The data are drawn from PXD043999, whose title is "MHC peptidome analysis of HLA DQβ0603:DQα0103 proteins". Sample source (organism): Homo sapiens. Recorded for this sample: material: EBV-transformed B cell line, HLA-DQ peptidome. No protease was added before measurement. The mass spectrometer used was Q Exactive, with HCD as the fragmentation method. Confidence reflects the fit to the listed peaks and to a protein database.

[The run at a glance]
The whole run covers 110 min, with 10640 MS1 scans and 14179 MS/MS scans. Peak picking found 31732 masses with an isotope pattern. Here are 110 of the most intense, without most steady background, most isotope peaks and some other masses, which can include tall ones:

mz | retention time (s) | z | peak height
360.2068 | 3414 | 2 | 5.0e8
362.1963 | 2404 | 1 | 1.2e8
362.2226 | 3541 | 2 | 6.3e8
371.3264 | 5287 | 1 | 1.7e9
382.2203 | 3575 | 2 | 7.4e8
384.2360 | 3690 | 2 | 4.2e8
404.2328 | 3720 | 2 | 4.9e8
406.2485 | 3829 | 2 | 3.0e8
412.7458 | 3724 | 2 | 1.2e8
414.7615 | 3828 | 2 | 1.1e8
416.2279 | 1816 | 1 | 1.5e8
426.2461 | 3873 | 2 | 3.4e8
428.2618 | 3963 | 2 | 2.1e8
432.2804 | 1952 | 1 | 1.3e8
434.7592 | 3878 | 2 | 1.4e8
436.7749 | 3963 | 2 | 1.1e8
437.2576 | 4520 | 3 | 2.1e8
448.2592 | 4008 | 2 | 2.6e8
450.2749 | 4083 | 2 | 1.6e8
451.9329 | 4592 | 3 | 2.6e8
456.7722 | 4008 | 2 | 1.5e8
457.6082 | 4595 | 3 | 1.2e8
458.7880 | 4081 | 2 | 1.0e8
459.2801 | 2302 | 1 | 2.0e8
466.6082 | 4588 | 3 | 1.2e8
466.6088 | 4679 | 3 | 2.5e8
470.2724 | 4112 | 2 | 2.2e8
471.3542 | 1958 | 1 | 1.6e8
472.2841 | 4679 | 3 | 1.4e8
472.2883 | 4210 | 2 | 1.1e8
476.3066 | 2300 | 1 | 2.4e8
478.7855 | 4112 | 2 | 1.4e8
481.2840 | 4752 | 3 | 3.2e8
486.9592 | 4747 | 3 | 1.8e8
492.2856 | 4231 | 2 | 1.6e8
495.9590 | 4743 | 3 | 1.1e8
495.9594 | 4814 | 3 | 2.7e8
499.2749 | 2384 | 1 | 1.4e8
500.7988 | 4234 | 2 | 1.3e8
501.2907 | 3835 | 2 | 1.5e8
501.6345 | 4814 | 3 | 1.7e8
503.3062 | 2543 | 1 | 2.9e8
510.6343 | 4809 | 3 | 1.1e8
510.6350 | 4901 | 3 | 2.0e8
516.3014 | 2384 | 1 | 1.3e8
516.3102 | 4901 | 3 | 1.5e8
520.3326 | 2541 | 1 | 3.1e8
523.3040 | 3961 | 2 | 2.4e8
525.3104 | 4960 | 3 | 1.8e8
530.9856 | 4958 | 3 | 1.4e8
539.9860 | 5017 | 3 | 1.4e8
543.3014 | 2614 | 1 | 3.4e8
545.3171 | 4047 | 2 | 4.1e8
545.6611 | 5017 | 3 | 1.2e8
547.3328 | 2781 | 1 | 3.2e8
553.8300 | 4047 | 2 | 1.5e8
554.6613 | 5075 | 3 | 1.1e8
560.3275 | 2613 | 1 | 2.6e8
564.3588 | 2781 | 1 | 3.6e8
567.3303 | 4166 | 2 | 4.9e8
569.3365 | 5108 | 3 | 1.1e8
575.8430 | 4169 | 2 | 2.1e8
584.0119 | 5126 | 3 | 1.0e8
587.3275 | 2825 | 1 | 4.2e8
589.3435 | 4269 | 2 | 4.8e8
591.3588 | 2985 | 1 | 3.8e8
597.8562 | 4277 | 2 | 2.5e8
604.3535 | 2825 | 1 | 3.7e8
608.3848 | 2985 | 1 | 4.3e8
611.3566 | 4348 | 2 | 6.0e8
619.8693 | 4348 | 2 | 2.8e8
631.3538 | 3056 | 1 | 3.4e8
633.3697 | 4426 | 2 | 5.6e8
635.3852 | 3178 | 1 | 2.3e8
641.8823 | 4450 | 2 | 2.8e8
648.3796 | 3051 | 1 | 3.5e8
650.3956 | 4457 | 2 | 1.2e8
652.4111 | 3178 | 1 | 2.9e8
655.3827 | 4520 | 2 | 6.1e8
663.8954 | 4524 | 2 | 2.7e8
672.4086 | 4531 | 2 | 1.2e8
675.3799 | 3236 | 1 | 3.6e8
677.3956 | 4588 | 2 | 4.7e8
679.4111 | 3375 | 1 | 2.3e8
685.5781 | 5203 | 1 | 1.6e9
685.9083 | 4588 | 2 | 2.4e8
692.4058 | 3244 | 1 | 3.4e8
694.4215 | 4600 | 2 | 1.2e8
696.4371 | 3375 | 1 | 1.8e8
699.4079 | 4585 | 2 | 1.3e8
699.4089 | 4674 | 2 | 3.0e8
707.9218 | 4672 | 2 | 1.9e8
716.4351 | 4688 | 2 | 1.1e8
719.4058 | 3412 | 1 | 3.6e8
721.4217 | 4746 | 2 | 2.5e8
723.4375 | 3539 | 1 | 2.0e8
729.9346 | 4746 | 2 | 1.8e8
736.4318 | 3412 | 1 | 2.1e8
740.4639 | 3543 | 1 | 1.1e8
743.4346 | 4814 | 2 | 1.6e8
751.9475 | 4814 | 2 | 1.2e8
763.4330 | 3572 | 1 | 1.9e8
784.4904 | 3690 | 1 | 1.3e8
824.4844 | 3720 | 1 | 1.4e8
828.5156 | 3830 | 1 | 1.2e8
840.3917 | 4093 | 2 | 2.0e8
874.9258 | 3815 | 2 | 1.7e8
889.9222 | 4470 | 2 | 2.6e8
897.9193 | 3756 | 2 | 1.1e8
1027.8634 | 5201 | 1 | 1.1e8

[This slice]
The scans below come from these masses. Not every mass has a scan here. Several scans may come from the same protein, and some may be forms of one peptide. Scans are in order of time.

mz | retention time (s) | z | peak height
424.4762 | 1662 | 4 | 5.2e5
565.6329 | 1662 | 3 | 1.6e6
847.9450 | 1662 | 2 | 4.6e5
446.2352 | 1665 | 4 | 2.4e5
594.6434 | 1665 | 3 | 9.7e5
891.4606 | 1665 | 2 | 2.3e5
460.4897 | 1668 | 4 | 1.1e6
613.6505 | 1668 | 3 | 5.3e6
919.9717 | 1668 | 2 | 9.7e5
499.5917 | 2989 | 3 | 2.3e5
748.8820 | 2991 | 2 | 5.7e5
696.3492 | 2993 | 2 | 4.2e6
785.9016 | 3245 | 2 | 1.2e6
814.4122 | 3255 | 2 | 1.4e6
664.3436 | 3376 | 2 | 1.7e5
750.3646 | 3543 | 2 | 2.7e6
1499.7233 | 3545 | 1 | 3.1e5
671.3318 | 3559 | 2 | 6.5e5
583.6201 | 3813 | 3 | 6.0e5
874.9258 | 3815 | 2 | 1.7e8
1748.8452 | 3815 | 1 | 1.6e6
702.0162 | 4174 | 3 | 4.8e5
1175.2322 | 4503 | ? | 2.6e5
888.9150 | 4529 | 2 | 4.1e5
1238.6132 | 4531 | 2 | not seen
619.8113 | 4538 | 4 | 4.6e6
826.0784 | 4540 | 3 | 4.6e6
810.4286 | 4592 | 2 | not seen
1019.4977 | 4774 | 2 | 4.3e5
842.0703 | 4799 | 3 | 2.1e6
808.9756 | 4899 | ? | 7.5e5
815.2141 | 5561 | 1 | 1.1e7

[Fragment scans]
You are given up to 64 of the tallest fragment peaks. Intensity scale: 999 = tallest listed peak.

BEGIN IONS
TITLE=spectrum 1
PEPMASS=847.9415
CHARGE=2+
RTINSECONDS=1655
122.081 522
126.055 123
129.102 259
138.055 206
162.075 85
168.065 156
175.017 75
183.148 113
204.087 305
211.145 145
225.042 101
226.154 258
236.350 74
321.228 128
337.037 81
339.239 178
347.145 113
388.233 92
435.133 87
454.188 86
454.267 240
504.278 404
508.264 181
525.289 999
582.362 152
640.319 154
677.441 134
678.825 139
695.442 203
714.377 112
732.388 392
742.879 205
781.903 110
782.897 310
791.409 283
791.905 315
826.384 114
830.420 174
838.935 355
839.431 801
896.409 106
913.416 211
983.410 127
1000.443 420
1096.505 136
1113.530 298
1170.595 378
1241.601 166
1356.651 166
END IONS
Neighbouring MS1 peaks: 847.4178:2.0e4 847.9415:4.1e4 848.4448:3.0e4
Assignments: y4 (525.289); prec-NH3++ (839.431); y9 (1000.443); b13++ (732.388); b11 (1170.595); prec-H2O++ (838.935); y14++ 13C (791.905); y14-NH3++ (782.897); y10 (1113.530); y14++ (791.409); int PK (226.154); b4 (454.267); y8 (913.416); y13++ (742.879); b6 (695.442); y4-NH3 (508.264); b3 (339.239); y12 (1356.651); y11 (1241.601); y5 (640.319); b5 (582.362); b2 (211.145); y12++ (678.825); y10-NH3 (1096.505); b6-H2O (677.441); b3-H2O (321.228); y9-NH3 (983.410); y7 (826.384); a2 (183.148); b14++ (781.903); y3 (388.233)
Top candidate: LPKDKLSSADDHRVN
Assignment confidence: 99%
Other contenders: n/a
Protein: Heat shock 70 kDa protein 13 (HSPA13, P48723)

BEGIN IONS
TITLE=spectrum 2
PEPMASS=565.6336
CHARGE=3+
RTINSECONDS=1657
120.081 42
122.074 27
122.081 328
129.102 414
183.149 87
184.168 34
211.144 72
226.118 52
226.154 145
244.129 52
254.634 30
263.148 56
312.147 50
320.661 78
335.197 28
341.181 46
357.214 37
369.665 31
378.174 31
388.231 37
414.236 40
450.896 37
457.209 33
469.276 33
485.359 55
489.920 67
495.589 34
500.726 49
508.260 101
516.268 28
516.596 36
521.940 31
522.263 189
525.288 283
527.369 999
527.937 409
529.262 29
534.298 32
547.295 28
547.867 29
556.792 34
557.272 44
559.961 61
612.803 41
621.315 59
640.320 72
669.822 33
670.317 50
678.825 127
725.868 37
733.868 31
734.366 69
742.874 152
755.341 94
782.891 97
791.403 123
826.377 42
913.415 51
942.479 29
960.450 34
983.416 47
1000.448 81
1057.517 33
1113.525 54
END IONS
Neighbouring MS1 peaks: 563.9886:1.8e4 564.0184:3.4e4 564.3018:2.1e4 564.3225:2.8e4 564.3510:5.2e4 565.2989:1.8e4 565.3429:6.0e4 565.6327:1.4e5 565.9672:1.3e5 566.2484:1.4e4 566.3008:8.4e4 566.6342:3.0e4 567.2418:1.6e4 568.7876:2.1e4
The same neutral mass as scan 1, at another charge and at about the same time. Shared peaks include scan 1's y5, y7, y8, y9, y10, y12++, y13++ and y14++.
Assignments: y14+++ (527.937); y4 (525.288); y13++ (742.874); y12++ (678.825); y14++ (791.403); y4-NH3 (508.260); y14-NH3++ (782.891); y6 (755.341); a2 (183.149); y9 (1000.448); y5++ (320.661); b2 (211.144); y5 (640.320); y13-NH3++ (734.366); prec-NH3+++ (559.961); y11++ (621.315); y4++ (263.148); y10 (1113.525); y8 (913.415); y12-NH3++ (670.317); y5-NH3++ (312.147); y9++ (500.726); y9-NH3 (983.416); int PKD (341.181); y10++ (557.272); y7 (826.377); y11-NH3++ (612.803); int DKL (357.214); y3 (388.231); y13+++ (495.589); y12-H2O++ (669.822); y8++ (457.209); int PKDK (469.276); y6-NH3++ (369.665); y13-H2O++ (733.868); y6++ (378.174); y4-NH3++ (254.634)
Top candidate: LPKDKLSSADDHRVN
Assignment confidence: 99%
Other contenders: n/a
Protein: Heat shock 70 kDa protein 13 (HSPA13, P48723)

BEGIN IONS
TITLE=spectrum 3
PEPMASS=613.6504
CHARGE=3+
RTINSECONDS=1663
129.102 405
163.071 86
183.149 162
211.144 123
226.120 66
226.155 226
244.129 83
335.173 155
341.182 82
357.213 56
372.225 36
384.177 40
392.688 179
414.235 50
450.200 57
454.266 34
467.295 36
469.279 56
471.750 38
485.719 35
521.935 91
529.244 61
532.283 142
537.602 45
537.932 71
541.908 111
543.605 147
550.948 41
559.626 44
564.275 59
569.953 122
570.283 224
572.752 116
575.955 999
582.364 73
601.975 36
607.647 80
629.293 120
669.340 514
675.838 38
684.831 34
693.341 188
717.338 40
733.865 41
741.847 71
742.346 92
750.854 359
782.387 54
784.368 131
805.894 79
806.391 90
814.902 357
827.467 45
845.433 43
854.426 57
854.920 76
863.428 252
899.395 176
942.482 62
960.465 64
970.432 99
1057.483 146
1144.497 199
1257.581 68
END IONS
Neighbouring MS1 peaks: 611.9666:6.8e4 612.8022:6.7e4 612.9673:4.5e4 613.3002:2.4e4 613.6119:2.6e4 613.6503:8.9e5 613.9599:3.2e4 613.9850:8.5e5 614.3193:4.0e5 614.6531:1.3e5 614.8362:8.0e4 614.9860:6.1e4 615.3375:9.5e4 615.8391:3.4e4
Relative to scan 2, the neutral mass is about 144.05 Da heavier. The peaks in common include scan 2's b2. Shifted by that mass, divided by the ion's charge: scan 2's y3 to 532.283 (y5 here), y4 to 669.340 (y6 here), y4++ to 335.173 (y6++ here), y5 to 784.368 (y7 here), y5++ to 392.688 (y7++ here).
Assignments: y16+++ (575.955); y6 (669.340); y14++ (750.854); y15++ (814.902); y16++ (863.428); int PK (226.155); y11 (1144.497); y13++ (693.341); y7++ (392.688); y8 (899.395); a2 (183.149); y6++ (335.173); y15+++ (543.605); y5 (532.283); y7 (784.368); b2 (211.144); y12++ (629.293); y11++ (572.752); y9 (970.432); y14-NH3++ (742.346); y15-NH3++ (806.391); y2 (163.071); int KD (244.129); int PKD (341.182); prec-H2O+++ (607.647); y15-H2O++ (805.894); y16-NH3++ (854.920); b5 (582.364); y14-H2O++ (741.847); y12 (1257.581); y16-H2O++ (854.426); y8++ (450.200); int PKDK (469.279); int DKL (357.213); y7-NH3++ (384.177); int KDK (372.225); y9++ (485.719); y13-NH3++ (684.831); b4 (454.266)
Top candidate: LPKDKLSSADDHRVNSG
Assignment confidence: 99%
Other contenders: n/a
Protein: Heat shock 70 kDa protein 13 (HSPA13, P48723)

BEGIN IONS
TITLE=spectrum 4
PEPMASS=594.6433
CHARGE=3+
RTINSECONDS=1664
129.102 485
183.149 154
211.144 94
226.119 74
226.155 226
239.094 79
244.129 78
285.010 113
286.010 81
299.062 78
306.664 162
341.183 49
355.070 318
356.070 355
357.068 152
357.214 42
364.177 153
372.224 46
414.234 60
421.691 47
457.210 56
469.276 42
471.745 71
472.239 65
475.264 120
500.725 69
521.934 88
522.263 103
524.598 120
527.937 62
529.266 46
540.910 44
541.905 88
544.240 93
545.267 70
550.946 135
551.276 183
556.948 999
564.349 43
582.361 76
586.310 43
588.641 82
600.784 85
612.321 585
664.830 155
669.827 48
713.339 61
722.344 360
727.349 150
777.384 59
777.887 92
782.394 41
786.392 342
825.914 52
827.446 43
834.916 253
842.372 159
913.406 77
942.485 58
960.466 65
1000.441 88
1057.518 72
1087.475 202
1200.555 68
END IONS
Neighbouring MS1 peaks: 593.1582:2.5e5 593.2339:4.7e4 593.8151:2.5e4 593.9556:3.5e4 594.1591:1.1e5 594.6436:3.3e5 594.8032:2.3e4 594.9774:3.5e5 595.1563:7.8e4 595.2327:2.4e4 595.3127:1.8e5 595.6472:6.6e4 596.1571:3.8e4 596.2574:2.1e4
Against scan 3, this peptide measures about 57.02 Da lighter. Shared peaks include scan 3's b2 and b5. Moved by the same mass, divided by the ion's charge: that scan's y5 to 475.264 (y4 here), y6 to 612.321 (y5 here), y6++ to 306.664 (y5++ here), y7 to 727.349 (y6 here), y7++ to 364.177 (y6++ here).
Assignments: y15+++ (556.948); y5 (612.321); y13++ (722.344); y14++ (786.392); y15++ (834.916); int PK (226.155); y10 (1087.475); y5++ (306.664); y7 (842.372); y12++ (664.830); a2 (183.149); y6++ (364.177); y6 (727.349); y4 (475.264); y14+++ (524.598); b2 (211.144); y10++ (544.240); y14-H2O++ 13C (777.887); y9 (1000.441); y11++ (600.784); prec-H2O+++ (588.641); int KD (244.129); y8 (913.406); b5 (582.361); y9++ (500.725); y11 (1200.555); y13-H2O++ (713.339); y14-H2O++ (777.384); y8++ (457.210); y15-H2O++ (825.914); int PKD (341.183); y7++ (421.691); int KDK (372.224); b5-H2O (564.349); int PKDK (469.276); int DKL (357.214)
Top candidate: LPKDKLSSADDHRVNS
Assignment confidence: 99%
Other contenders: n/a
Protein: Heat shock 70 kDa protein 13 (HSPA13, P48723)

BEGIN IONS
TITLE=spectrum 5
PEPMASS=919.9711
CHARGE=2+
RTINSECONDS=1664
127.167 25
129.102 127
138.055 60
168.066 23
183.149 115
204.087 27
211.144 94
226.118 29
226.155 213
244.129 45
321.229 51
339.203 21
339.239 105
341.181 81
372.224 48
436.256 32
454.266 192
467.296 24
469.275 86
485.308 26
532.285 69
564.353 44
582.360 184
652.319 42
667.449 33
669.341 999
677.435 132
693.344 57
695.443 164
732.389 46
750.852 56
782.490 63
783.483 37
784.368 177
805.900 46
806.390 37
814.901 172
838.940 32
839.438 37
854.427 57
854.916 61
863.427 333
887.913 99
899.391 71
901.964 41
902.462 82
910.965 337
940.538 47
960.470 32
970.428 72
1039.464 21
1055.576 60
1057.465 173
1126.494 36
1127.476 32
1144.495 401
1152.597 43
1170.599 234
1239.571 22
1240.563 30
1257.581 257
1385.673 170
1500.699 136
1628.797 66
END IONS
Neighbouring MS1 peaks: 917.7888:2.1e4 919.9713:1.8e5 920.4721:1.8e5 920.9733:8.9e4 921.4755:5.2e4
Same neutral mass as scan 3, at another charge and at about the same time. Recurring here: scan 3's y8, y9, y11, y12, y13++, y14++, y15++ and y16++.
Assignments: y6 (669.341); y11 (1144.495); prec-H2O++ (910.965); y16++ (863.427); y12 (1257.581); b11 (1170.599); int PK (226.155); b4 (454.266); b5 (582.360); y7 (784.368); y10 (1057.465); y15++ (814.901); y13 (1385.673); b6 (695.443); y14 (1500.699); b6-H2O (677.435); a2 (183.149); b3 (339.239); b2 (211.144); int PKDK (469.275); int PKD (341.181); y9 (970.428); y8 (899.391); y5 (532.285); y15 (1628.797); y16-NH3++ (854.916); b10 (1055.576); y16-H2O++ (854.427); y13++ (693.344); y14++ (750.852); b3-H2O (321.229); int KDK (372.224); b9 (940.538); b13++ (732.389); y15-H2O++ (805.900); int KD (244.129); b5-H2O (564.353); b11-H2O (1152.597); y6-NH3 (652.319); y15-NH3++ (806.390); b15++ 13C (839.438); y11-H2O (1126.494); a6 (667.449); y11-NH3 (1127.476); b15++ (838.940); b4-H2O (436.256); y12-NH3 (1240.563); int KDKL (485.308); y12-H2O (1239.571)
Top candidate: LPKDKLSSADDHRVNSG
Assignment confidence: 99%
Other contenders: n/a
Protein: Heat shock 70 kDa protein 13 (HSPA13, P48723)

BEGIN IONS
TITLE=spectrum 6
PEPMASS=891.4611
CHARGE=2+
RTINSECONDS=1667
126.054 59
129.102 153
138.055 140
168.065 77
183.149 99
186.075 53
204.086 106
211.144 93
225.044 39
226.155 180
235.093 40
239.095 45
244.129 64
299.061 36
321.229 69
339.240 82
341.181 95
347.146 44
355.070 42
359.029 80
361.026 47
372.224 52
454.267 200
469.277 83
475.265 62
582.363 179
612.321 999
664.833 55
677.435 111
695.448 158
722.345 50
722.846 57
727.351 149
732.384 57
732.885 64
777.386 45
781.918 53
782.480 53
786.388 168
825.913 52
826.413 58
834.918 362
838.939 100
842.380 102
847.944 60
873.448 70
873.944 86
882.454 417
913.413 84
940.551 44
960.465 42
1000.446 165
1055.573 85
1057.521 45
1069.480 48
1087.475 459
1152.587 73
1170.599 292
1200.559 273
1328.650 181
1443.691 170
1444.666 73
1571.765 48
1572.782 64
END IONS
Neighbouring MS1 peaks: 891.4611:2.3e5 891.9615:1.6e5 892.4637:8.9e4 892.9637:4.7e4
Same neutral mass as scan 4, at another charge and at about the same time. Recurring here: scan 4's y8, y9, y10, y11, y12++, y13++, y14++ and y15++.
Assignments: y5 (612.321); y10 (1087.475); prec-H2O++ (882.454); y15++ (834.918); b11 (1170.599); y11 (1200.559); b4 (454.267); y12 (1328.650); int PK (226.155); b5 (582.363); y13 (1443.691); y14++ (786.388); y9 (1000.446); b6 (695.448); y6 (727.351); b6-H2O (677.435); y7 (842.380); b15++ (838.939); a2 (183.149); int PKD (341.181); b2 (211.144); b10 (1055.573); y8 (913.413); int PKDK (469.277); b3 (339.240); b11-H2O (1152.587); b3-H2O (321.229); int KD (244.129); b13++ 13C (732.885); y14 13C (1572.782); y4 (475.265); y15-NH3++ (826.413); y13++ 13C (722.846); b13++ (732.384); y12++ (664.833); b7 (782.480); b14++ (781.918); y15-H2O++ (825.913); int KDK (372.224); y13++ (722.345); y14 (1571.765); y14-H2O++ (777.386); b9 (940.551)
Top candidate: LPKDKLSSADDHRVNS
Assignment confidence: 99%
Other contenders: n/a
Protein: Heat shock 70 kDa protein 13 (HSPA13, P48723)

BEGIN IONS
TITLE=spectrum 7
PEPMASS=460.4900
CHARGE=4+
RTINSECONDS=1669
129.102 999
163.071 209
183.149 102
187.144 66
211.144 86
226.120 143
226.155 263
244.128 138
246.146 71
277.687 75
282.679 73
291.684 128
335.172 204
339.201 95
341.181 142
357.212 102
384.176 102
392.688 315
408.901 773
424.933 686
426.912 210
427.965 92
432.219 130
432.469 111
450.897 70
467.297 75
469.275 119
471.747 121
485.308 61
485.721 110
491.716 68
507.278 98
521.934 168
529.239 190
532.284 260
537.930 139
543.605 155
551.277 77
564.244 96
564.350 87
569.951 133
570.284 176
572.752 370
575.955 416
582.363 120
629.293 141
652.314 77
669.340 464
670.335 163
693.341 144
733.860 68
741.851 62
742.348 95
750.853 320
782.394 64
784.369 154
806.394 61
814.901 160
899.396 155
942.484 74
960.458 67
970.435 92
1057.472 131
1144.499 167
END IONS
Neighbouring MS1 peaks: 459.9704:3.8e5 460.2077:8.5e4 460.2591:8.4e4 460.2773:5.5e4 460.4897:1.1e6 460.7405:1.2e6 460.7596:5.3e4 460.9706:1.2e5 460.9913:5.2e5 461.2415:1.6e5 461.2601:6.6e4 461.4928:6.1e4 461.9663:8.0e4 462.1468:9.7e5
Same neutral mass as scan 3, at another charge and at about the same time. The peaks in common include scan 3's y11, y11++, y12++, y13++, y14++, y15++, y15+++ and y16+++.
Assignments: y6 (669.340); y16+++ (575.955); y11++ (572.752); y14++ (750.853); y7++ (392.688); int PK (226.155); y5 (532.284); y2 (163.071); y6++ (335.172); y10++ (529.239); y11 (1144.499); y15++ (814.901); y8 (899.396); y15+++ (543.605); y7 (784.369); y13++ (693.341); int PKD (341.181); y12++ (629.293); int KD (244.128); y10 (1057.472); y16++++ (432.219); b5++ (291.684); b5 (582.363); int PKDK (469.275); y16++++ 13C (432.469); y9++ (485.721); int DKL (357.212); y7-NH3++ (384.176); a2 (183.149); int HRVN (507.278); y11-NH3++ (564.244); y14-NH3++ (742.348); y9 (970.435); b5-H2O (564.350); b2 (211.144); y6-NH3 (652.314); b5-H2O++ (282.679); y14-H2O++ (741.851); int KDKL (485.308); y15-NH3++ (806.394)
Top candidate: LPKDKLSSADDHRVNSG
Assignment confidence: 99%
Other contenders: n/a
Protein: Heat shock 70 kDa protein 13 (HSPA13, P48723)

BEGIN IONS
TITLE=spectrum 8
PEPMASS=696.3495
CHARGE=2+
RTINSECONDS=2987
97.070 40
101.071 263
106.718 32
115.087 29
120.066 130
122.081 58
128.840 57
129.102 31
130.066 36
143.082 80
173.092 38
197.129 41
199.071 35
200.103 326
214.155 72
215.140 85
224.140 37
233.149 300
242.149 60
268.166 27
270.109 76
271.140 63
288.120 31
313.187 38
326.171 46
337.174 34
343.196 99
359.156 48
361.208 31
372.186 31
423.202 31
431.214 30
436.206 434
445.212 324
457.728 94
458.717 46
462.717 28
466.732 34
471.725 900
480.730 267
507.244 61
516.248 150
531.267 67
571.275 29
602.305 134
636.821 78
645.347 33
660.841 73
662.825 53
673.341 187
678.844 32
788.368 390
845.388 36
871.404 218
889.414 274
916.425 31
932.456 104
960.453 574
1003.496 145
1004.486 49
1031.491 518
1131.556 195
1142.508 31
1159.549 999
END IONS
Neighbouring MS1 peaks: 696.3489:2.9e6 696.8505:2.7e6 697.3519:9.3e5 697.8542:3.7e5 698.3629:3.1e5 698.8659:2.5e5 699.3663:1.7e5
Assignments: b11 (1159.549); b9-H2O++ (471.725); b9 (960.453); b10 (1031.491); b8-H2O++ (436.206); b7 (788.368); int AQ (200.103); b8++ (445.212); y2 (233.149); b8 (889.414); b9++ (480.730); imm(Q) (101.071); b8-H2O (871.404); a11 (1131.556); b6 (673.341); b10++ (516.248); a10 (1003.496); b5 (602.305); y1 (120.066); a9 (932.456); y3-H2O (343.196); y2-H2O (215.140); int AA (143.082); b12++ (636.821); int ADT-H2O (270.109); int QI-CO (214.155); b4 (531.267); int AAQ (271.140); b10-H2O++ (507.244); int QI (242.149); int TAAD (359.156); int TA (173.092); int AQI (313.187); b6++ (337.174); a6 (645.347); int ADT (288.120); y3 (361.208); int TAAQ (372.186); int AA-CO (115.087); b11-H2O++ (571.275)
Top candidate: RSWTAADTAAQIT
Assignment confidence: 99%
Other contenders: n/a
Protein: HLA class I histocompatibility antigen, B alpha chain (HLA-B, P01889) (or a close relative)

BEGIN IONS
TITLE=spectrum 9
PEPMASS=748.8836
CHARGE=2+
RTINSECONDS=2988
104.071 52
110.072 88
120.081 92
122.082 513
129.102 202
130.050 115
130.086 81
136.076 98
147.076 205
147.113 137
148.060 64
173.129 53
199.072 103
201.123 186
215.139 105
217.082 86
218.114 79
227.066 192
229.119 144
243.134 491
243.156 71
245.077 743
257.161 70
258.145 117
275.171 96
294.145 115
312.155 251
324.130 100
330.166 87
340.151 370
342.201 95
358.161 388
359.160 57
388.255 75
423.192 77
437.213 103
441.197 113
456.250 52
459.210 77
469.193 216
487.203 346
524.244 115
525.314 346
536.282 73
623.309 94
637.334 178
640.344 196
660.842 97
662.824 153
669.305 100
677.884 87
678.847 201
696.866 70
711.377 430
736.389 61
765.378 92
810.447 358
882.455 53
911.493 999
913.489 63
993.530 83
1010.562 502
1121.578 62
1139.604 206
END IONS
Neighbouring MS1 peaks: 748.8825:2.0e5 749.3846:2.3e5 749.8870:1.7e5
Assignments: y8 (911.493); b2 (245.077); y9 (1010.562); int LE (243.134); y6 (711.377); b3 (358.161); b3-H2O (340.151); y7 (810.447); y4 (525.314); b4 (487.203); b4-H2O (469.193); y10 (1139.604); y1-H2O (129.102); y5 (640.344); b2-H2O (227.066); int VT (201.123); int DL (229.119); y1 (147.113); y2-NH3 (258.145); int LE-CO (215.139); int ADHI (437.213); b6-H2O (669.305); int ADH (324.130); y2 (275.171); int LEV (342.201); y5-NH3 (623.309); imm(H) (110.072); a3 (330.166); a2 (217.082); y9-NH3 (993.530); y1-NH3 (130.086); a4 (459.210); y3 (388.255); y2-H2O (257.161); int VT-CO (173.129); y8++ (456.250)
Top candidate: EDLEVTVADHIQK
Assignment confidence: 99%
Other contenders: n/a
Protein: Coatomer subunit gamma-1 (COPG1, Q9Y678)

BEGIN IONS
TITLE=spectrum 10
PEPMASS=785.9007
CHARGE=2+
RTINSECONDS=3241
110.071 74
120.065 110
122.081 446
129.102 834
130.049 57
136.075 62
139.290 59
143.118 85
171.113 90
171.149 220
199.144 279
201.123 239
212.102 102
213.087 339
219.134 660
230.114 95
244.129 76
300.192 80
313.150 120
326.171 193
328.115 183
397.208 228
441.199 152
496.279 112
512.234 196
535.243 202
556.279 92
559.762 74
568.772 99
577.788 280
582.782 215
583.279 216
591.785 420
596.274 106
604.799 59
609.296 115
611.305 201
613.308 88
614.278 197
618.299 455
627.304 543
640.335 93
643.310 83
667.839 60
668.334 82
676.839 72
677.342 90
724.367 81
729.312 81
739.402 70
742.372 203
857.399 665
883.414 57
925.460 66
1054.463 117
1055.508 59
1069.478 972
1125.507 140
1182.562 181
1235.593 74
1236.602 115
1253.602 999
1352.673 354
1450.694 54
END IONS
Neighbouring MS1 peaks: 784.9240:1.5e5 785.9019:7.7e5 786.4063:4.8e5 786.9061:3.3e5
Assignments: b12 (1253.602); b10 (1069.478); b8 (857.399); y2 (219.134); b12++ (627.304); b12-H2O++ (618.299); b11++ (591.785); b13 (1352.673); int DP (213.087); int VV (199.144); y2-H2O (201.123); int PDLA (397.208); int VV-CO (171.149); b11-H2O++ 13C (583.279); b11-H2O++ (582.782); b7 (742.372); b10++ (535.243); int PNTSVD (614.278); int PDL (326.171); int DPD (328.115); b11 (1182.562); int DPDL (441.199); int PNT (313.150); int PDLAV (496.279); y1 (120.065); int PN (212.102); int AV (171.113); b13++ 13C (677.342); int AV-CO (143.118); b6 (643.310); b7-H2O (724.367); y3-H2O (300.192); b2 (244.129); b12-H2O (1235.593); b13++ (676.839); b13-H2O++ (667.839)
Top candidate: KDPNTSVDPDLAVVT
Assignment confidence: 99%
Other contenders: n/a
Protein: Heat shock 70 kDa protein 13 (HSPA13, P48723)

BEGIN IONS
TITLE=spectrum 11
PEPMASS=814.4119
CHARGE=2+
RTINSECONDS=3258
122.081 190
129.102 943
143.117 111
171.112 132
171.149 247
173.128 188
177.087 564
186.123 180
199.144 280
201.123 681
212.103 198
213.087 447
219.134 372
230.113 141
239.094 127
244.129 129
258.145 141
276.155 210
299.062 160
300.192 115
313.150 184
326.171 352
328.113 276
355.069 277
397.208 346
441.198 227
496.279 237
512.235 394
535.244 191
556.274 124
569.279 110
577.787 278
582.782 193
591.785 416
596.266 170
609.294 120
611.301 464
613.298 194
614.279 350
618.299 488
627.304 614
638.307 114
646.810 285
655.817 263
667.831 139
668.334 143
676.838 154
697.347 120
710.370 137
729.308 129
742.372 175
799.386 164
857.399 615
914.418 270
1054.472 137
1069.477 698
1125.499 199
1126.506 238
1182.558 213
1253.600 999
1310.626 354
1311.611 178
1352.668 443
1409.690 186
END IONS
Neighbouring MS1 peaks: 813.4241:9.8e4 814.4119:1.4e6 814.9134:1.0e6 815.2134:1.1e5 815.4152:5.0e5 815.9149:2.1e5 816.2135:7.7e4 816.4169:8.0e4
Compared with scan 10, this peptide measures about 57.02 Da heavier. Recurring here: scan 10's b10, b10++, b11, b11++, b12, b12++, b13 and b13++. Moved by the same mass: that scan's y1 to 177.087 (y2 here), y2 to 276.155 (y3 here).
Assignments: b12 (1253.600); b10 (1069.477); b8 (857.399); b12++ (627.304); y2 (177.087); b12-H2O++ (618.299); b13 (1352.668); b11++ (591.785); int PDL (326.171); int PNTSVD (614.279); int PDLA (397.208); int DPD (328.113); int PDLAV (496.279); int DPDL (441.198); b11 (1182.558); y3 (276.155); b11-H2O++ (582.782); b10++ (535.244); int PNT (313.150); b7 (742.372); b13++ (676.838); b13-H2O++ 13C (668.334); y3-H2O (258.145); b13-H2O++ (667.831); b2 (244.129); b5 (556.274); int VVT (300.192)
Top candidate: KDPNTSVDPDLAVVTG
Assignment confidence: 99%
Other contenders: n/a
Protein: Heat shock 70 kDa protein 13 (HSPA13, P48723)

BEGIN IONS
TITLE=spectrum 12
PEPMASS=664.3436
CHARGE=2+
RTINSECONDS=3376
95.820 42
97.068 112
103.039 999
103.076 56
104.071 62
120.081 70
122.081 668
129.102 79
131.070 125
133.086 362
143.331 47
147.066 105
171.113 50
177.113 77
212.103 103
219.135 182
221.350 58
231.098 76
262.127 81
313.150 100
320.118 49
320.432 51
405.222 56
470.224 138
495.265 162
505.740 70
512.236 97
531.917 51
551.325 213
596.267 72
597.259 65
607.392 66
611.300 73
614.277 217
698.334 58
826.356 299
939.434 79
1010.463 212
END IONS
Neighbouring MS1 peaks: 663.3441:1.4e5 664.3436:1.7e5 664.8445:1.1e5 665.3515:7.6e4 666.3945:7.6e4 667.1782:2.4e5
Relative to scan 10, the neutral mass is about 243.11 Da lighter. Shared peaks include scan 10's y2. Shifted by that mass: scan 10's b8 to 614.277 (b6 here), b10 to 826.356 (b8 here), b11 to 939.434 (b9 here).
Assignments: b8 (826.356); b6 (614.277); y2 (219.135); b2 (212.103); b3 (313.150); b9 (939.434); b6-H2O (596.267)
Top candidate: PNTSVDPDLAVVT
Assignment confidence: 99%
Other contenders: n/a
Protein: Heat shock 70 kDa protein 13 (HSPA13, P48723)

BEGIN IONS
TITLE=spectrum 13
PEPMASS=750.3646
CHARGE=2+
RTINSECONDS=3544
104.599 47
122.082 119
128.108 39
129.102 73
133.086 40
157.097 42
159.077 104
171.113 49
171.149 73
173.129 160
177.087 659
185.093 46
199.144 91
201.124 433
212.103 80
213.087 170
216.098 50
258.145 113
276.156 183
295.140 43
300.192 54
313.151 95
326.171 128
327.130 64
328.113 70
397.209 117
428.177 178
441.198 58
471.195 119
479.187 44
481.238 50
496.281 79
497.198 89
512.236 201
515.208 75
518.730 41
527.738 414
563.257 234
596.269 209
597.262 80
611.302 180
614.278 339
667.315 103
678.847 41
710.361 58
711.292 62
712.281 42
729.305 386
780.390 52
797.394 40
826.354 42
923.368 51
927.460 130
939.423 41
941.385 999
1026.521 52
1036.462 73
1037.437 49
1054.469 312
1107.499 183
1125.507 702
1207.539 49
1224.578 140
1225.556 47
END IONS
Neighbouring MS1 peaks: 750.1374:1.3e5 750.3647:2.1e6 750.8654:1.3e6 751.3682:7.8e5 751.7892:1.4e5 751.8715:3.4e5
Compared with scan 11, this peptide measures about 128.09 Da lighter. Recurring here: that scan's y2 and y3. Moved by the same mass: that scan's b5 to 428.177 (b4 here), b7 to 614.278 (b6 here), b8 to 729.305 (b7 here), b10 to 941.385 (b9 here), b11 to 1054.469 (b10 here).
Assignments: b9 (941.385); b11 (1125.507); y2 (177.087); int VT (201.124); b7 (729.305); b6 (614.278); b10 (1054.469); b6-H2O (596.269); b11-H2O (1107.499); y3 (276.156); b4 (428.177); b2 (213.087); int VT-CO (173.129); b12 (1224.578); int PDL (326.171); int PDLA (397.209); y3-H2O (258.145); y2-H2O (159.077); int PNT (313.151); int VV (199.144); b5-H2O (497.198); int PN (212.103); b5 (515.208); b10-H2O (1036.462); int VV-CO (171.149); int DPD (328.113); b3 (327.130); b7-H2O (711.292); int DPDL (441.198); int VVT (300.192); b9-H2O (923.368); int NT (216.098); b12-NH3 (1207.539); b10-NH3 (1037.437); int AV (171.113); a2 (185.093); int PNT-H2O (295.140); b8 (826.354); b7-NH3 (712.281)
Top candidate: DPNTSVDPDLAVVTG
Assignment confidence: 98%
Other contenders: n/a
Protein: Heat shock 70 kDa protein 13 (HSPA13, P48723)

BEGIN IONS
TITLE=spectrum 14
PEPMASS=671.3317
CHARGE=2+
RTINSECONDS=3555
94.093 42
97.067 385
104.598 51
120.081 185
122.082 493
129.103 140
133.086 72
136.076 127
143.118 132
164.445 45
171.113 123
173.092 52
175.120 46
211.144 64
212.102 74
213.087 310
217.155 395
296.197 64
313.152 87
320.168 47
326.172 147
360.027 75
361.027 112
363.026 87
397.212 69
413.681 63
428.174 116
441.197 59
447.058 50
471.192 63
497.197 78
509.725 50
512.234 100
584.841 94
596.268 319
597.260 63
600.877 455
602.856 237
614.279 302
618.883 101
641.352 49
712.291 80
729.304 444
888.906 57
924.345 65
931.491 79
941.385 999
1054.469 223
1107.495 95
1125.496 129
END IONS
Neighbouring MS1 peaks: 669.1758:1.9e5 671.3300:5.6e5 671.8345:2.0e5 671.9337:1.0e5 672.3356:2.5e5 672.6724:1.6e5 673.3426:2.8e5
Relative to scan 13, the neutral mass is about 158.07 Da lighter. Recurring here: scan 13's b2, b4, b6, b7, b9, b10 and b11.
Assignments: b9 (941.385); b7 (729.304); y2 (217.155); b6-H2O (596.268); b2 (213.087); b6 (614.279); b10 (1054.469); int PDL (326.172); int AV-CO (143.118); b11 (1125.496); int AV (171.113); b4 (428.174); b11-H2O (1107.495); int PNT (313.152); b5-H2O (497.197); int PN (212.102); b6-NH3 (597.260); int DPDL (441.197)
Top candidate: DPNTSVDPDLAVV
Assignment confidence: 98%
Other contenders: n/a
Protein: Heat shock 70 kDa protein 13 (HSPA13, P48723)

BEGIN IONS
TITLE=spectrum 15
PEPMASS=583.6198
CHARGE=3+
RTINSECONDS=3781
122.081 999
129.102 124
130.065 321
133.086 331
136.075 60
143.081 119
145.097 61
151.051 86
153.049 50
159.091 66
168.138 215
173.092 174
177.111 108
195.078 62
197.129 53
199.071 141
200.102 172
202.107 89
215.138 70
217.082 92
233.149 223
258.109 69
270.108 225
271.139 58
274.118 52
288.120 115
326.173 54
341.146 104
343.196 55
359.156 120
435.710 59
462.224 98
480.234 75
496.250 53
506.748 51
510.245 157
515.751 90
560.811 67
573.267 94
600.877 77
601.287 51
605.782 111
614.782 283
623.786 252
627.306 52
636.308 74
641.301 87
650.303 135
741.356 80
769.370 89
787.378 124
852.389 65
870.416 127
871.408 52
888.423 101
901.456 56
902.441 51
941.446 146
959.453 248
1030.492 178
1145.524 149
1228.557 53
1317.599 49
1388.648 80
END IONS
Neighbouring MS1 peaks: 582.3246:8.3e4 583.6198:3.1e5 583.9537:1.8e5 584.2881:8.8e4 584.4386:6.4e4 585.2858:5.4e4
Relative to scan 8, this peptide measures about 357.15 Da heavier. Shared peaks include scan 8's y2. Moved by the same mass, divided by the ion's charge: that scan's b4 to 888.423 (b7 here), b5 to 959.453 (b8 here), b6 to 1030.492 (b9 here), b6++ to 515.751 (b9++ here), b7 to 1145.524 (b10 here).
Assignments: b11-H2O++ (614.782); b11++ (623.786); b8 (959.453); int ADT-H2O (270.108); y2 (233.149); b9 (1030.492); b10 (1145.524); b8-H2O (941.446); b12-H2O++ (650.303); b7-H2O (870.416); b6 (787.378); int TAAD (359.156); int ADT (288.120); b7 (888.423); b10++ (573.267); a2 (217.082); b9++ (515.751); b6-H2O (769.370); b13 (1388.648); b8++ (480.234); y2-H2O (215.138); int AAD (258.109); imm(W) (159.091); b7-H2O++ (435.710); int AAQ (271.139); y3-H2O (343.196); b4-H2O (496.250); b11-H2O (1228.557); b7-NH3 (871.408); b5 (601.287); b9-H2O++ (506.748); b12 (1317.599)
Top candidate: EDLRSWTAADTAAQIT
Assignment confidence: 99%
Other contenders: n/a
Protein: HLA class I histocompatibility antigen, B alpha chain (HLA-B, P01889) (or a close relative)

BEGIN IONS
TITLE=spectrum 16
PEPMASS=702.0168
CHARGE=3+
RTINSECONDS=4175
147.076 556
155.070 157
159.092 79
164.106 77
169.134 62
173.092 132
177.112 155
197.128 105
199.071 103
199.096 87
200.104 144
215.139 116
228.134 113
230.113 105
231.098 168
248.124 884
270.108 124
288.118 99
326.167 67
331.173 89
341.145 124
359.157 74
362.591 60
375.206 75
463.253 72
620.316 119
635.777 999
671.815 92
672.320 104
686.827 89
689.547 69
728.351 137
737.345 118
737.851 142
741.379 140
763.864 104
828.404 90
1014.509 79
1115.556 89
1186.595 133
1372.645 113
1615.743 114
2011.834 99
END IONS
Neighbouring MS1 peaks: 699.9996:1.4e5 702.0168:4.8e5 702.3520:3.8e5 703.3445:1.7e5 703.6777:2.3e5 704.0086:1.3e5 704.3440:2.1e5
Assignments: y2 (248.124); y1 (147.076); y2-NH3 (231.098); int AQ (200.104); b13++ 13C (737.851); b6 (741.379); b13-H2O++ (728.351); b10 (1186.595); int TA (173.092); int ADT-H2O (270.108); b11-H2O++ (620.316); b13++ (737.345); int IT (215.139); b15 (1615.743); b12 (1372.645); b2 (228.134); y2-H2O (230.113); int IT-H2O (197.128); b14-H2O++ (763.864); int ADT (288.118); b9 (1115.556); b12++ (686.827); b8 (1014.509); imm(W) (159.092); int TAAD (359.157)
Top candidate: LNEDLRSWTAADTAAQITQ
Assignment confidence: 99%
Other contenders: n/a
Protein: HLA class I histocompatibility antigen, B alpha chain (HLA-B, P01889) (or a close relative)

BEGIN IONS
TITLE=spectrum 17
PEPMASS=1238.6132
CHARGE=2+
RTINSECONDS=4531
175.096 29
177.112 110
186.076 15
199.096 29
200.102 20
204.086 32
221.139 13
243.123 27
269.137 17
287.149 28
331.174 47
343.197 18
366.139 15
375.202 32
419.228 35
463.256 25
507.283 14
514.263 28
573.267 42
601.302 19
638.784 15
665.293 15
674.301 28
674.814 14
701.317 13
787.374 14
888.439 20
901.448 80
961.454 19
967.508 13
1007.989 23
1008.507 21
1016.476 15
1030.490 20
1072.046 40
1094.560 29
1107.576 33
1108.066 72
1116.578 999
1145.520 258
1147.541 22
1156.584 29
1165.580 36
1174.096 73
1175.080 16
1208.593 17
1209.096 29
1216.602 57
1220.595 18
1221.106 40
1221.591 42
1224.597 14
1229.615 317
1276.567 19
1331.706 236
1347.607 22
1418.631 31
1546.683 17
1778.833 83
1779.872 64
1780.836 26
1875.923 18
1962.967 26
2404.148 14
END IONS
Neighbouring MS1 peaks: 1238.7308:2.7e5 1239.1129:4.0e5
Relative to scan 15, this peptide measures about 727.37 Da heavier. Recurring here: that scan's b6, b9, b10 and b10++.
Assignments: y19++ (1116.578); prec-H2O++ (1229.615); b10 (1145.520); y11 (1331.706); y20++ (1174.096); y19-NH3++ (1108.066); b10++ (573.267); b19++ (1072.046); y20-NH3++ (1165.580); y19-H2O++ (1107.576); b20-NH3++ (1156.584); b4 (514.263); y17 (1962.967); b18++ (1007.989); int AQ (200.102); b9 (1030.490); b5 (601.302); y16 (1875.923); int QIT (343.197); b6 (787.374)
Top candidate: EDLRSWTAADTAAQITQRKWE
Assignment confidence: 90%
Other contenders: n/a
Protein: HLA class I histocompatibility antigen, B alpha chain (HLA-B, P01889)

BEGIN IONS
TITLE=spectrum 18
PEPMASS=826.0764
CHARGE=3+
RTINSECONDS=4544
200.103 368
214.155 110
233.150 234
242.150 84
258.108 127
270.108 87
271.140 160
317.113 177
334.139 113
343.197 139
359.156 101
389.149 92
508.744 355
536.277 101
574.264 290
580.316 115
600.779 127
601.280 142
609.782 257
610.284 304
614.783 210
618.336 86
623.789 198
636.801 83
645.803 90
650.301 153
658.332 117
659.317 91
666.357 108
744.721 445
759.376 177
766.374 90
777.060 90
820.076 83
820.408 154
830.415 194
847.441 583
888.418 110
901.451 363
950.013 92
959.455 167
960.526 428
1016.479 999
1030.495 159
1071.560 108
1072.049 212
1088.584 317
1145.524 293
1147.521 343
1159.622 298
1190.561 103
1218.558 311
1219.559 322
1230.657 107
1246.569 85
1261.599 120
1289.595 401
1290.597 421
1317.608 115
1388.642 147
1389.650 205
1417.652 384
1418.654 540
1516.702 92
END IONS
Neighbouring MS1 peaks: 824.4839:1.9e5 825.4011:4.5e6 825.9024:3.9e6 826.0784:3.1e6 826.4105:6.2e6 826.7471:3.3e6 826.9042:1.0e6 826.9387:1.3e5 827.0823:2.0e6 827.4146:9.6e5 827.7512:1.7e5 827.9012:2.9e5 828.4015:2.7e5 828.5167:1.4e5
Same neutral mass as scan 17, in a different charge state and at about the same time. Shared peaks include scan 17's b9, b10 and b19++.
Assignments: y6 (847.441); y19+++ (744.721); y7 (960.526); y8 (1088.584); y9 (1159.622); b10 (1145.524); b19++ (1072.049); b11-H2O++ (614.783); b13 13C (1389.650); b11++ (623.789); y6-NH3 (830.415); b8 (959.455); int AAQ (271.140); b9 (1030.495); prec-NH3+++ (820.408); b12-H2O++ (650.301); b13 (1388.642); int QIT (343.197); int AAD (258.108); y9++ (580.316); b12 (1317.608); y2 (334.139); b7 (888.418); y11++ (666.357); y8-NH3 (1071.560); y10 (1230.657); int TAAD (359.156); y8-NH3++ (536.277); b14 (1516.702); y4 (618.336); b11 (1246.569); prec-H2O+++ (820.076)
Top candidate: EDLRSWTAADTAAQITQRKWE
Assignment confidence: 99%
Other contenders: n/a
Protein: HLA class I histocompatibility antigen, B alpha chain (HLA-B, P01889)

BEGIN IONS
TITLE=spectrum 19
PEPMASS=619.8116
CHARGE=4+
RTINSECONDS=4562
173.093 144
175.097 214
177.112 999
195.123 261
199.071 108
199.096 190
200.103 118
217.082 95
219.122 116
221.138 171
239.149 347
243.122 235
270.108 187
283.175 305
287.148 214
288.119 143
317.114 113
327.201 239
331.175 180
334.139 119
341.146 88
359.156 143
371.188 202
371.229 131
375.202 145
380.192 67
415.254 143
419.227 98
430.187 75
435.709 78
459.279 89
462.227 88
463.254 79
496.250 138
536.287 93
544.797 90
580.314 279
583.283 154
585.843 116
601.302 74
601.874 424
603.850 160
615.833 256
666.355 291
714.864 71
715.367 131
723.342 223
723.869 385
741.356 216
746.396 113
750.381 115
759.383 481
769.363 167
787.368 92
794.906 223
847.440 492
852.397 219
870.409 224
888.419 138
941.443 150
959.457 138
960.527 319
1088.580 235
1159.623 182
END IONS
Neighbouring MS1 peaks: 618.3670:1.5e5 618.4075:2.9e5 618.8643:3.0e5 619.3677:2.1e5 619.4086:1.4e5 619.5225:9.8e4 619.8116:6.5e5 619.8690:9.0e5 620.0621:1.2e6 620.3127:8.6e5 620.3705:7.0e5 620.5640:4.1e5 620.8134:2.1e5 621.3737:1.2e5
The same neutral mass as scan 18, in a different charge state and at about the same time. The peaks in common include scan 18's b8, y2, y6, y7, y8, y9, y9++ and y11++.
Assignments: y6 (847.440); y13++ (759.383); y12++ (723.869); y7 (960.527); y11++ (666.355); y9++ (580.314); y10++ (615.833); y8 (1088.580); b7-H2O (870.409); y14++ (794.906); int ADT-H2O (270.108); y9 (1159.623); b6-H2O (769.363); b5-H2O (583.283); b8-H2O (941.443); int TA (173.093); int ADT (288.119); int TAAD (359.156); b8 (959.457); b4-H2O (496.250); b7 (888.419); y2 (334.139); int AQ (200.103); y13-H2O++ (750.381); y5 (746.396); a2 (217.082); y8-NH3++ (536.287); b6 (787.368); y8++ (544.797); y3 (462.227); b7-H2O++ (435.709); y12-H2O++ (714.864)
Top candidate: EDLRSWTAADTAAQITQRKWE
Assignment confidence: 99%
Other contenders: n/a
Protein: HLA class I histocompatibility antigen, B alpha chain (HLA-B, P01889)

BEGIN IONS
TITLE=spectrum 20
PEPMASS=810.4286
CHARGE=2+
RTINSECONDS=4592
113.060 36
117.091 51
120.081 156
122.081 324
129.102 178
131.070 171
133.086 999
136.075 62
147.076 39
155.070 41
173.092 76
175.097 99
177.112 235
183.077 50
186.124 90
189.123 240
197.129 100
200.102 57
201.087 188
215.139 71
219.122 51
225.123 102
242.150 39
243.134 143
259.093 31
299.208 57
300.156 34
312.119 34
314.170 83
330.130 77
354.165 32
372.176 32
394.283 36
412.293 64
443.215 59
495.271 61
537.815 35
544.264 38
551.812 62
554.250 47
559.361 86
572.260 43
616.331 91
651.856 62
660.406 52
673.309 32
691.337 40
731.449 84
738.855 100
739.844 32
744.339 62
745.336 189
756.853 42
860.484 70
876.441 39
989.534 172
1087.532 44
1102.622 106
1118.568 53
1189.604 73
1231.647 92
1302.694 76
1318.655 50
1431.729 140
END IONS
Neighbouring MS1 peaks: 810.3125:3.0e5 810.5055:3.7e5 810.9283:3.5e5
Assignments: y2 (189.123); b9 (989.534); imm(F) (120.081); b13 (1431.729); b10 (1102.622); b11 (1231.647); b11++ (616.331); b5 (559.361); b7 (731.449); int LEA (314.170); int AEE (330.130); b12 (1302.694); b8 (860.484); b4 (412.293); b12++ (651.856); b10++ (551.812); b9++ (495.271); int AEEL (443.215); b3 (299.208); b6 (660.406); b4-H2O (394.283); y3-H2O (300.156); int AEE-H2O (312.119); int EEL-H2O (354.165); int EEL (372.176)
Top candidate: IGKIFTAEELEAEIG
Assignment confidence: 99%
Other contenders: n/a
Protein: Heat shock 70 kDa protein 13 (HSPA13, P48723)

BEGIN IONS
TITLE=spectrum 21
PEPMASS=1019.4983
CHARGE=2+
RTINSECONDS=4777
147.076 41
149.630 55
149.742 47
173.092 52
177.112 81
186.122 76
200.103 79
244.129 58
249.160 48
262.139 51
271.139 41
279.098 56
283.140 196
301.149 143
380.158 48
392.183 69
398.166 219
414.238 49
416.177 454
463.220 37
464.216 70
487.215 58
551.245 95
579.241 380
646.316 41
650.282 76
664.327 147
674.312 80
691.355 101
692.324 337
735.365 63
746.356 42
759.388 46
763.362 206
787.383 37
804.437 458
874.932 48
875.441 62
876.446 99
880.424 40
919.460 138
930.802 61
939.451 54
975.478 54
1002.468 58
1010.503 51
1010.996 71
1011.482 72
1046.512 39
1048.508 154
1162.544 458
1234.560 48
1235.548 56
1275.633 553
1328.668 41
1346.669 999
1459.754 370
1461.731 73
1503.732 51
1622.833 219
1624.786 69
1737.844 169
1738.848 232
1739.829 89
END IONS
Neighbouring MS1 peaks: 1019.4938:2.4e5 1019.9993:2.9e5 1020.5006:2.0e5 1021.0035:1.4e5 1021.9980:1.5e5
Assignments: y12 (1346.669); y11 (1275.633); y7 (804.437); y10 (1162.544); b4 (416.177); b5 (579.241); y13 (1459.754); b6 (692.324); y15 13C (1738.848); b4-H2O (398.166); b7 (763.362); b3-H2O (283.140); y15 (1737.844); y9 (1048.508); a6 (664.327); b3 (301.149); y8 (919.460); y6 (691.355); b8 (876.446); a5 (551.245); int GK (186.122); int GKDY (464.216); int DYI (392.183); a7 (735.365); y3-H2O (244.129); int DY (279.098); b16++ (939.451); int TA (173.092); b13 (1503.732); y3 (262.139); b11 (1234.560); y12-H2O (1328.668); b15-NH3++ (880.424); int DYIA (463.220); b14-NH3++ (787.383)
Top candidate: DGKDYIALNEDLRSWTAA
Assignment confidence: 50%
Other contenders: DGKDYLALNEDLRSWTAA 50%
Mass alone cannot separate the I and L versions.
Protein: HLA class I histocompatibility antigen, B alpha chain (HLA-B, P01889) (or a close relative)

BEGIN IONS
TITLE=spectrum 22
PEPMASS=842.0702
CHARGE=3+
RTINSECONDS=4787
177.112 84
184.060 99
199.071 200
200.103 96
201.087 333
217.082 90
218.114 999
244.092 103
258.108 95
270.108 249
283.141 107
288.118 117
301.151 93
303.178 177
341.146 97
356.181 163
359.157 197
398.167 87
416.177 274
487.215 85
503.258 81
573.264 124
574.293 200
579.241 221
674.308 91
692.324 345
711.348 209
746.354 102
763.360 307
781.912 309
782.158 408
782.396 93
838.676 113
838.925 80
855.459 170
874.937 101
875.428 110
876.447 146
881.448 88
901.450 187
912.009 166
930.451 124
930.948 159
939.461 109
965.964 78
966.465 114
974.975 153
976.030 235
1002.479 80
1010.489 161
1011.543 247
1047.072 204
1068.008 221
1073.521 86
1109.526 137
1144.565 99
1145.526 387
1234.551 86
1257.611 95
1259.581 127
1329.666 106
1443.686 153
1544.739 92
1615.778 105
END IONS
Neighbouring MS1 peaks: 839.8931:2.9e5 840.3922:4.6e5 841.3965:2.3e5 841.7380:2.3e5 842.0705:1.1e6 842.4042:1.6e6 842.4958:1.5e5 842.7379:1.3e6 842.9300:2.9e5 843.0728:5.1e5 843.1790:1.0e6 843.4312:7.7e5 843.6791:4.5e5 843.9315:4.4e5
Assignments: y2 (218.114); b21-NH3++ (1145.526); b6 (692.324); y2-NH3 (201.087); b7 (763.360); b4 (416.177); int ADT-H2O (270.108); b5 (579.241); b19++ (1068.008); int DT-H2O (199.071); int TAAD (359.157); b18++ (1010.489); b16-NH3++ (930.948); b17++ (974.975); b8 (876.447); b20-H2O++ (1109.526); b16-H2O++ (930.451); int ADT (288.118); b17-NH3++ (966.465); b16++ (939.461); b3-H2O (283.141); int NE (244.092); y2-H2O (200.103); int AAD (258.108); b3 (301.151); b6-H2O (674.308); int DT (217.082); b4-H2O (398.167); b11 (1234.551); y5-H2O (487.215); b17-H2O++ (965.964)
Top candidate: DGKDYIALNEDLRSWTAADTAAQ
Assignment confidence: 50%
Other contenders: DGKDYLALNEDLRSWTAADTAAQ 50%
Mass alone cannot separate the I and L versions.
Protein: HLA class I histocompatibility antigen, B alpha chain (HLA-B, P01889) (or a close relative)

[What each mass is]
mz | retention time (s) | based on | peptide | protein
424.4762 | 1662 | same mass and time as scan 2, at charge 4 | LPKDKLSSADDHRVN | HSPA13
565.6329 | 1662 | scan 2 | LPKDKLSSADDHRVN | HSPA13
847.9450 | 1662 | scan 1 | LPKDKLSSADDHRVN | HSPA13
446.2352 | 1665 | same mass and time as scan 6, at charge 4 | LPKDKLSSADDHRVNS | HSPA13
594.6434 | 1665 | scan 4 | LPKDKLSSADDHRVNS | HSPA13
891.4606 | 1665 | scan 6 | LPKDKLSSADDHRVNS | HSPA13
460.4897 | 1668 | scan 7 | LPKDKLSSADDHRVNSG | HSPA13
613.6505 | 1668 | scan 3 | LPKDKLSSADDHRVNSG | HSPA13
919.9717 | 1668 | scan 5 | LPKDKLSSADDHRVNSG | HSPA13
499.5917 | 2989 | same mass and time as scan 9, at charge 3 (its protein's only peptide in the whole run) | EDLEVTVADHIQK | COPG1 (rests on one peptide)
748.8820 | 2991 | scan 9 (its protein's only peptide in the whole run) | EDLEVTVADHIQK | COPG1 (rests on one peptide)
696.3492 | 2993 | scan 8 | RSWTAADTAAQIT | HLA-B (or a close relative)
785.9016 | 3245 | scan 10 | KDPNTSVDPDLAVVT | HSPA13
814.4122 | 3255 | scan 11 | KDPNTSVDPDLAVVTG | HSPA13
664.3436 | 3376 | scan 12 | PNTSVDPDLAVVT | HSPA13
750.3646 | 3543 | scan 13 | DPNTSVDPDLAVVTG | HSPA13
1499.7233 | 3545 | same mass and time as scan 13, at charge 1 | DPNTSVDPDLAVVTG | HSPA13
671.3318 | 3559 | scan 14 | DPNTSVDPDLAVV | HSPA13
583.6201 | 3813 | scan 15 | EDLRSWTAADTAAQIT | HLA-B (or a close relative)
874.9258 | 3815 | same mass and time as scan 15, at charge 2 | EDLRSWTAADTAAQIT | HLA-B (or a close relative)
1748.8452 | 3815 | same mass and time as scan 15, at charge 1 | EDLRSWTAADTAAQIT | HLA-B (or a close relative)
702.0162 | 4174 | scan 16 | LNEDLRSWTAADTAAQITQ | HLA-B (or a close relative)
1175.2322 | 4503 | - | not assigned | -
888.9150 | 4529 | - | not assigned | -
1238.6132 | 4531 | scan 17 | EDLRSWTAADTAAQITQRKWE | HLA-B
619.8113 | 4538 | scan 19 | EDLRSWTAADTAAQITQRKWE | HLA-B
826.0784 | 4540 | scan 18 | EDLRSWTAADTAAQITQRKWE | HLA-B
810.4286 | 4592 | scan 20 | IGKIFTAEELEAEIG | HSPA13
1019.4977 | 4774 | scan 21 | DGKDYIALNEDLRSWTAA (I or L uncertain) | HLA-B (or a close relative)
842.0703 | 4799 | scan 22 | DGKDYIALNEDLRSWTAADTAAQ (I or L uncertain) | HLA-B (or a close relative)
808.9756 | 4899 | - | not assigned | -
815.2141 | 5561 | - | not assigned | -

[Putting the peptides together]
- Scans 1, 2, 3, 4, 5, 6, 7, 10, 11, 12, 13, 14 and 20: 9 peptides of Heat shock 70 kDa protein 13 (HSPA13, P48723). These scans cover residues 103-117, 328-344 and 424-439 of its 471 residues.
- Scans 8, 15, 16, 17, 18, 19, 21 and 22: 6 peptides of HLA class I histocompatibility antigen, B alpha chain (HLA-B, P01889). These scans cover residues 143-172 of its 362 residues. 5 of the peptides could also come from a close relative.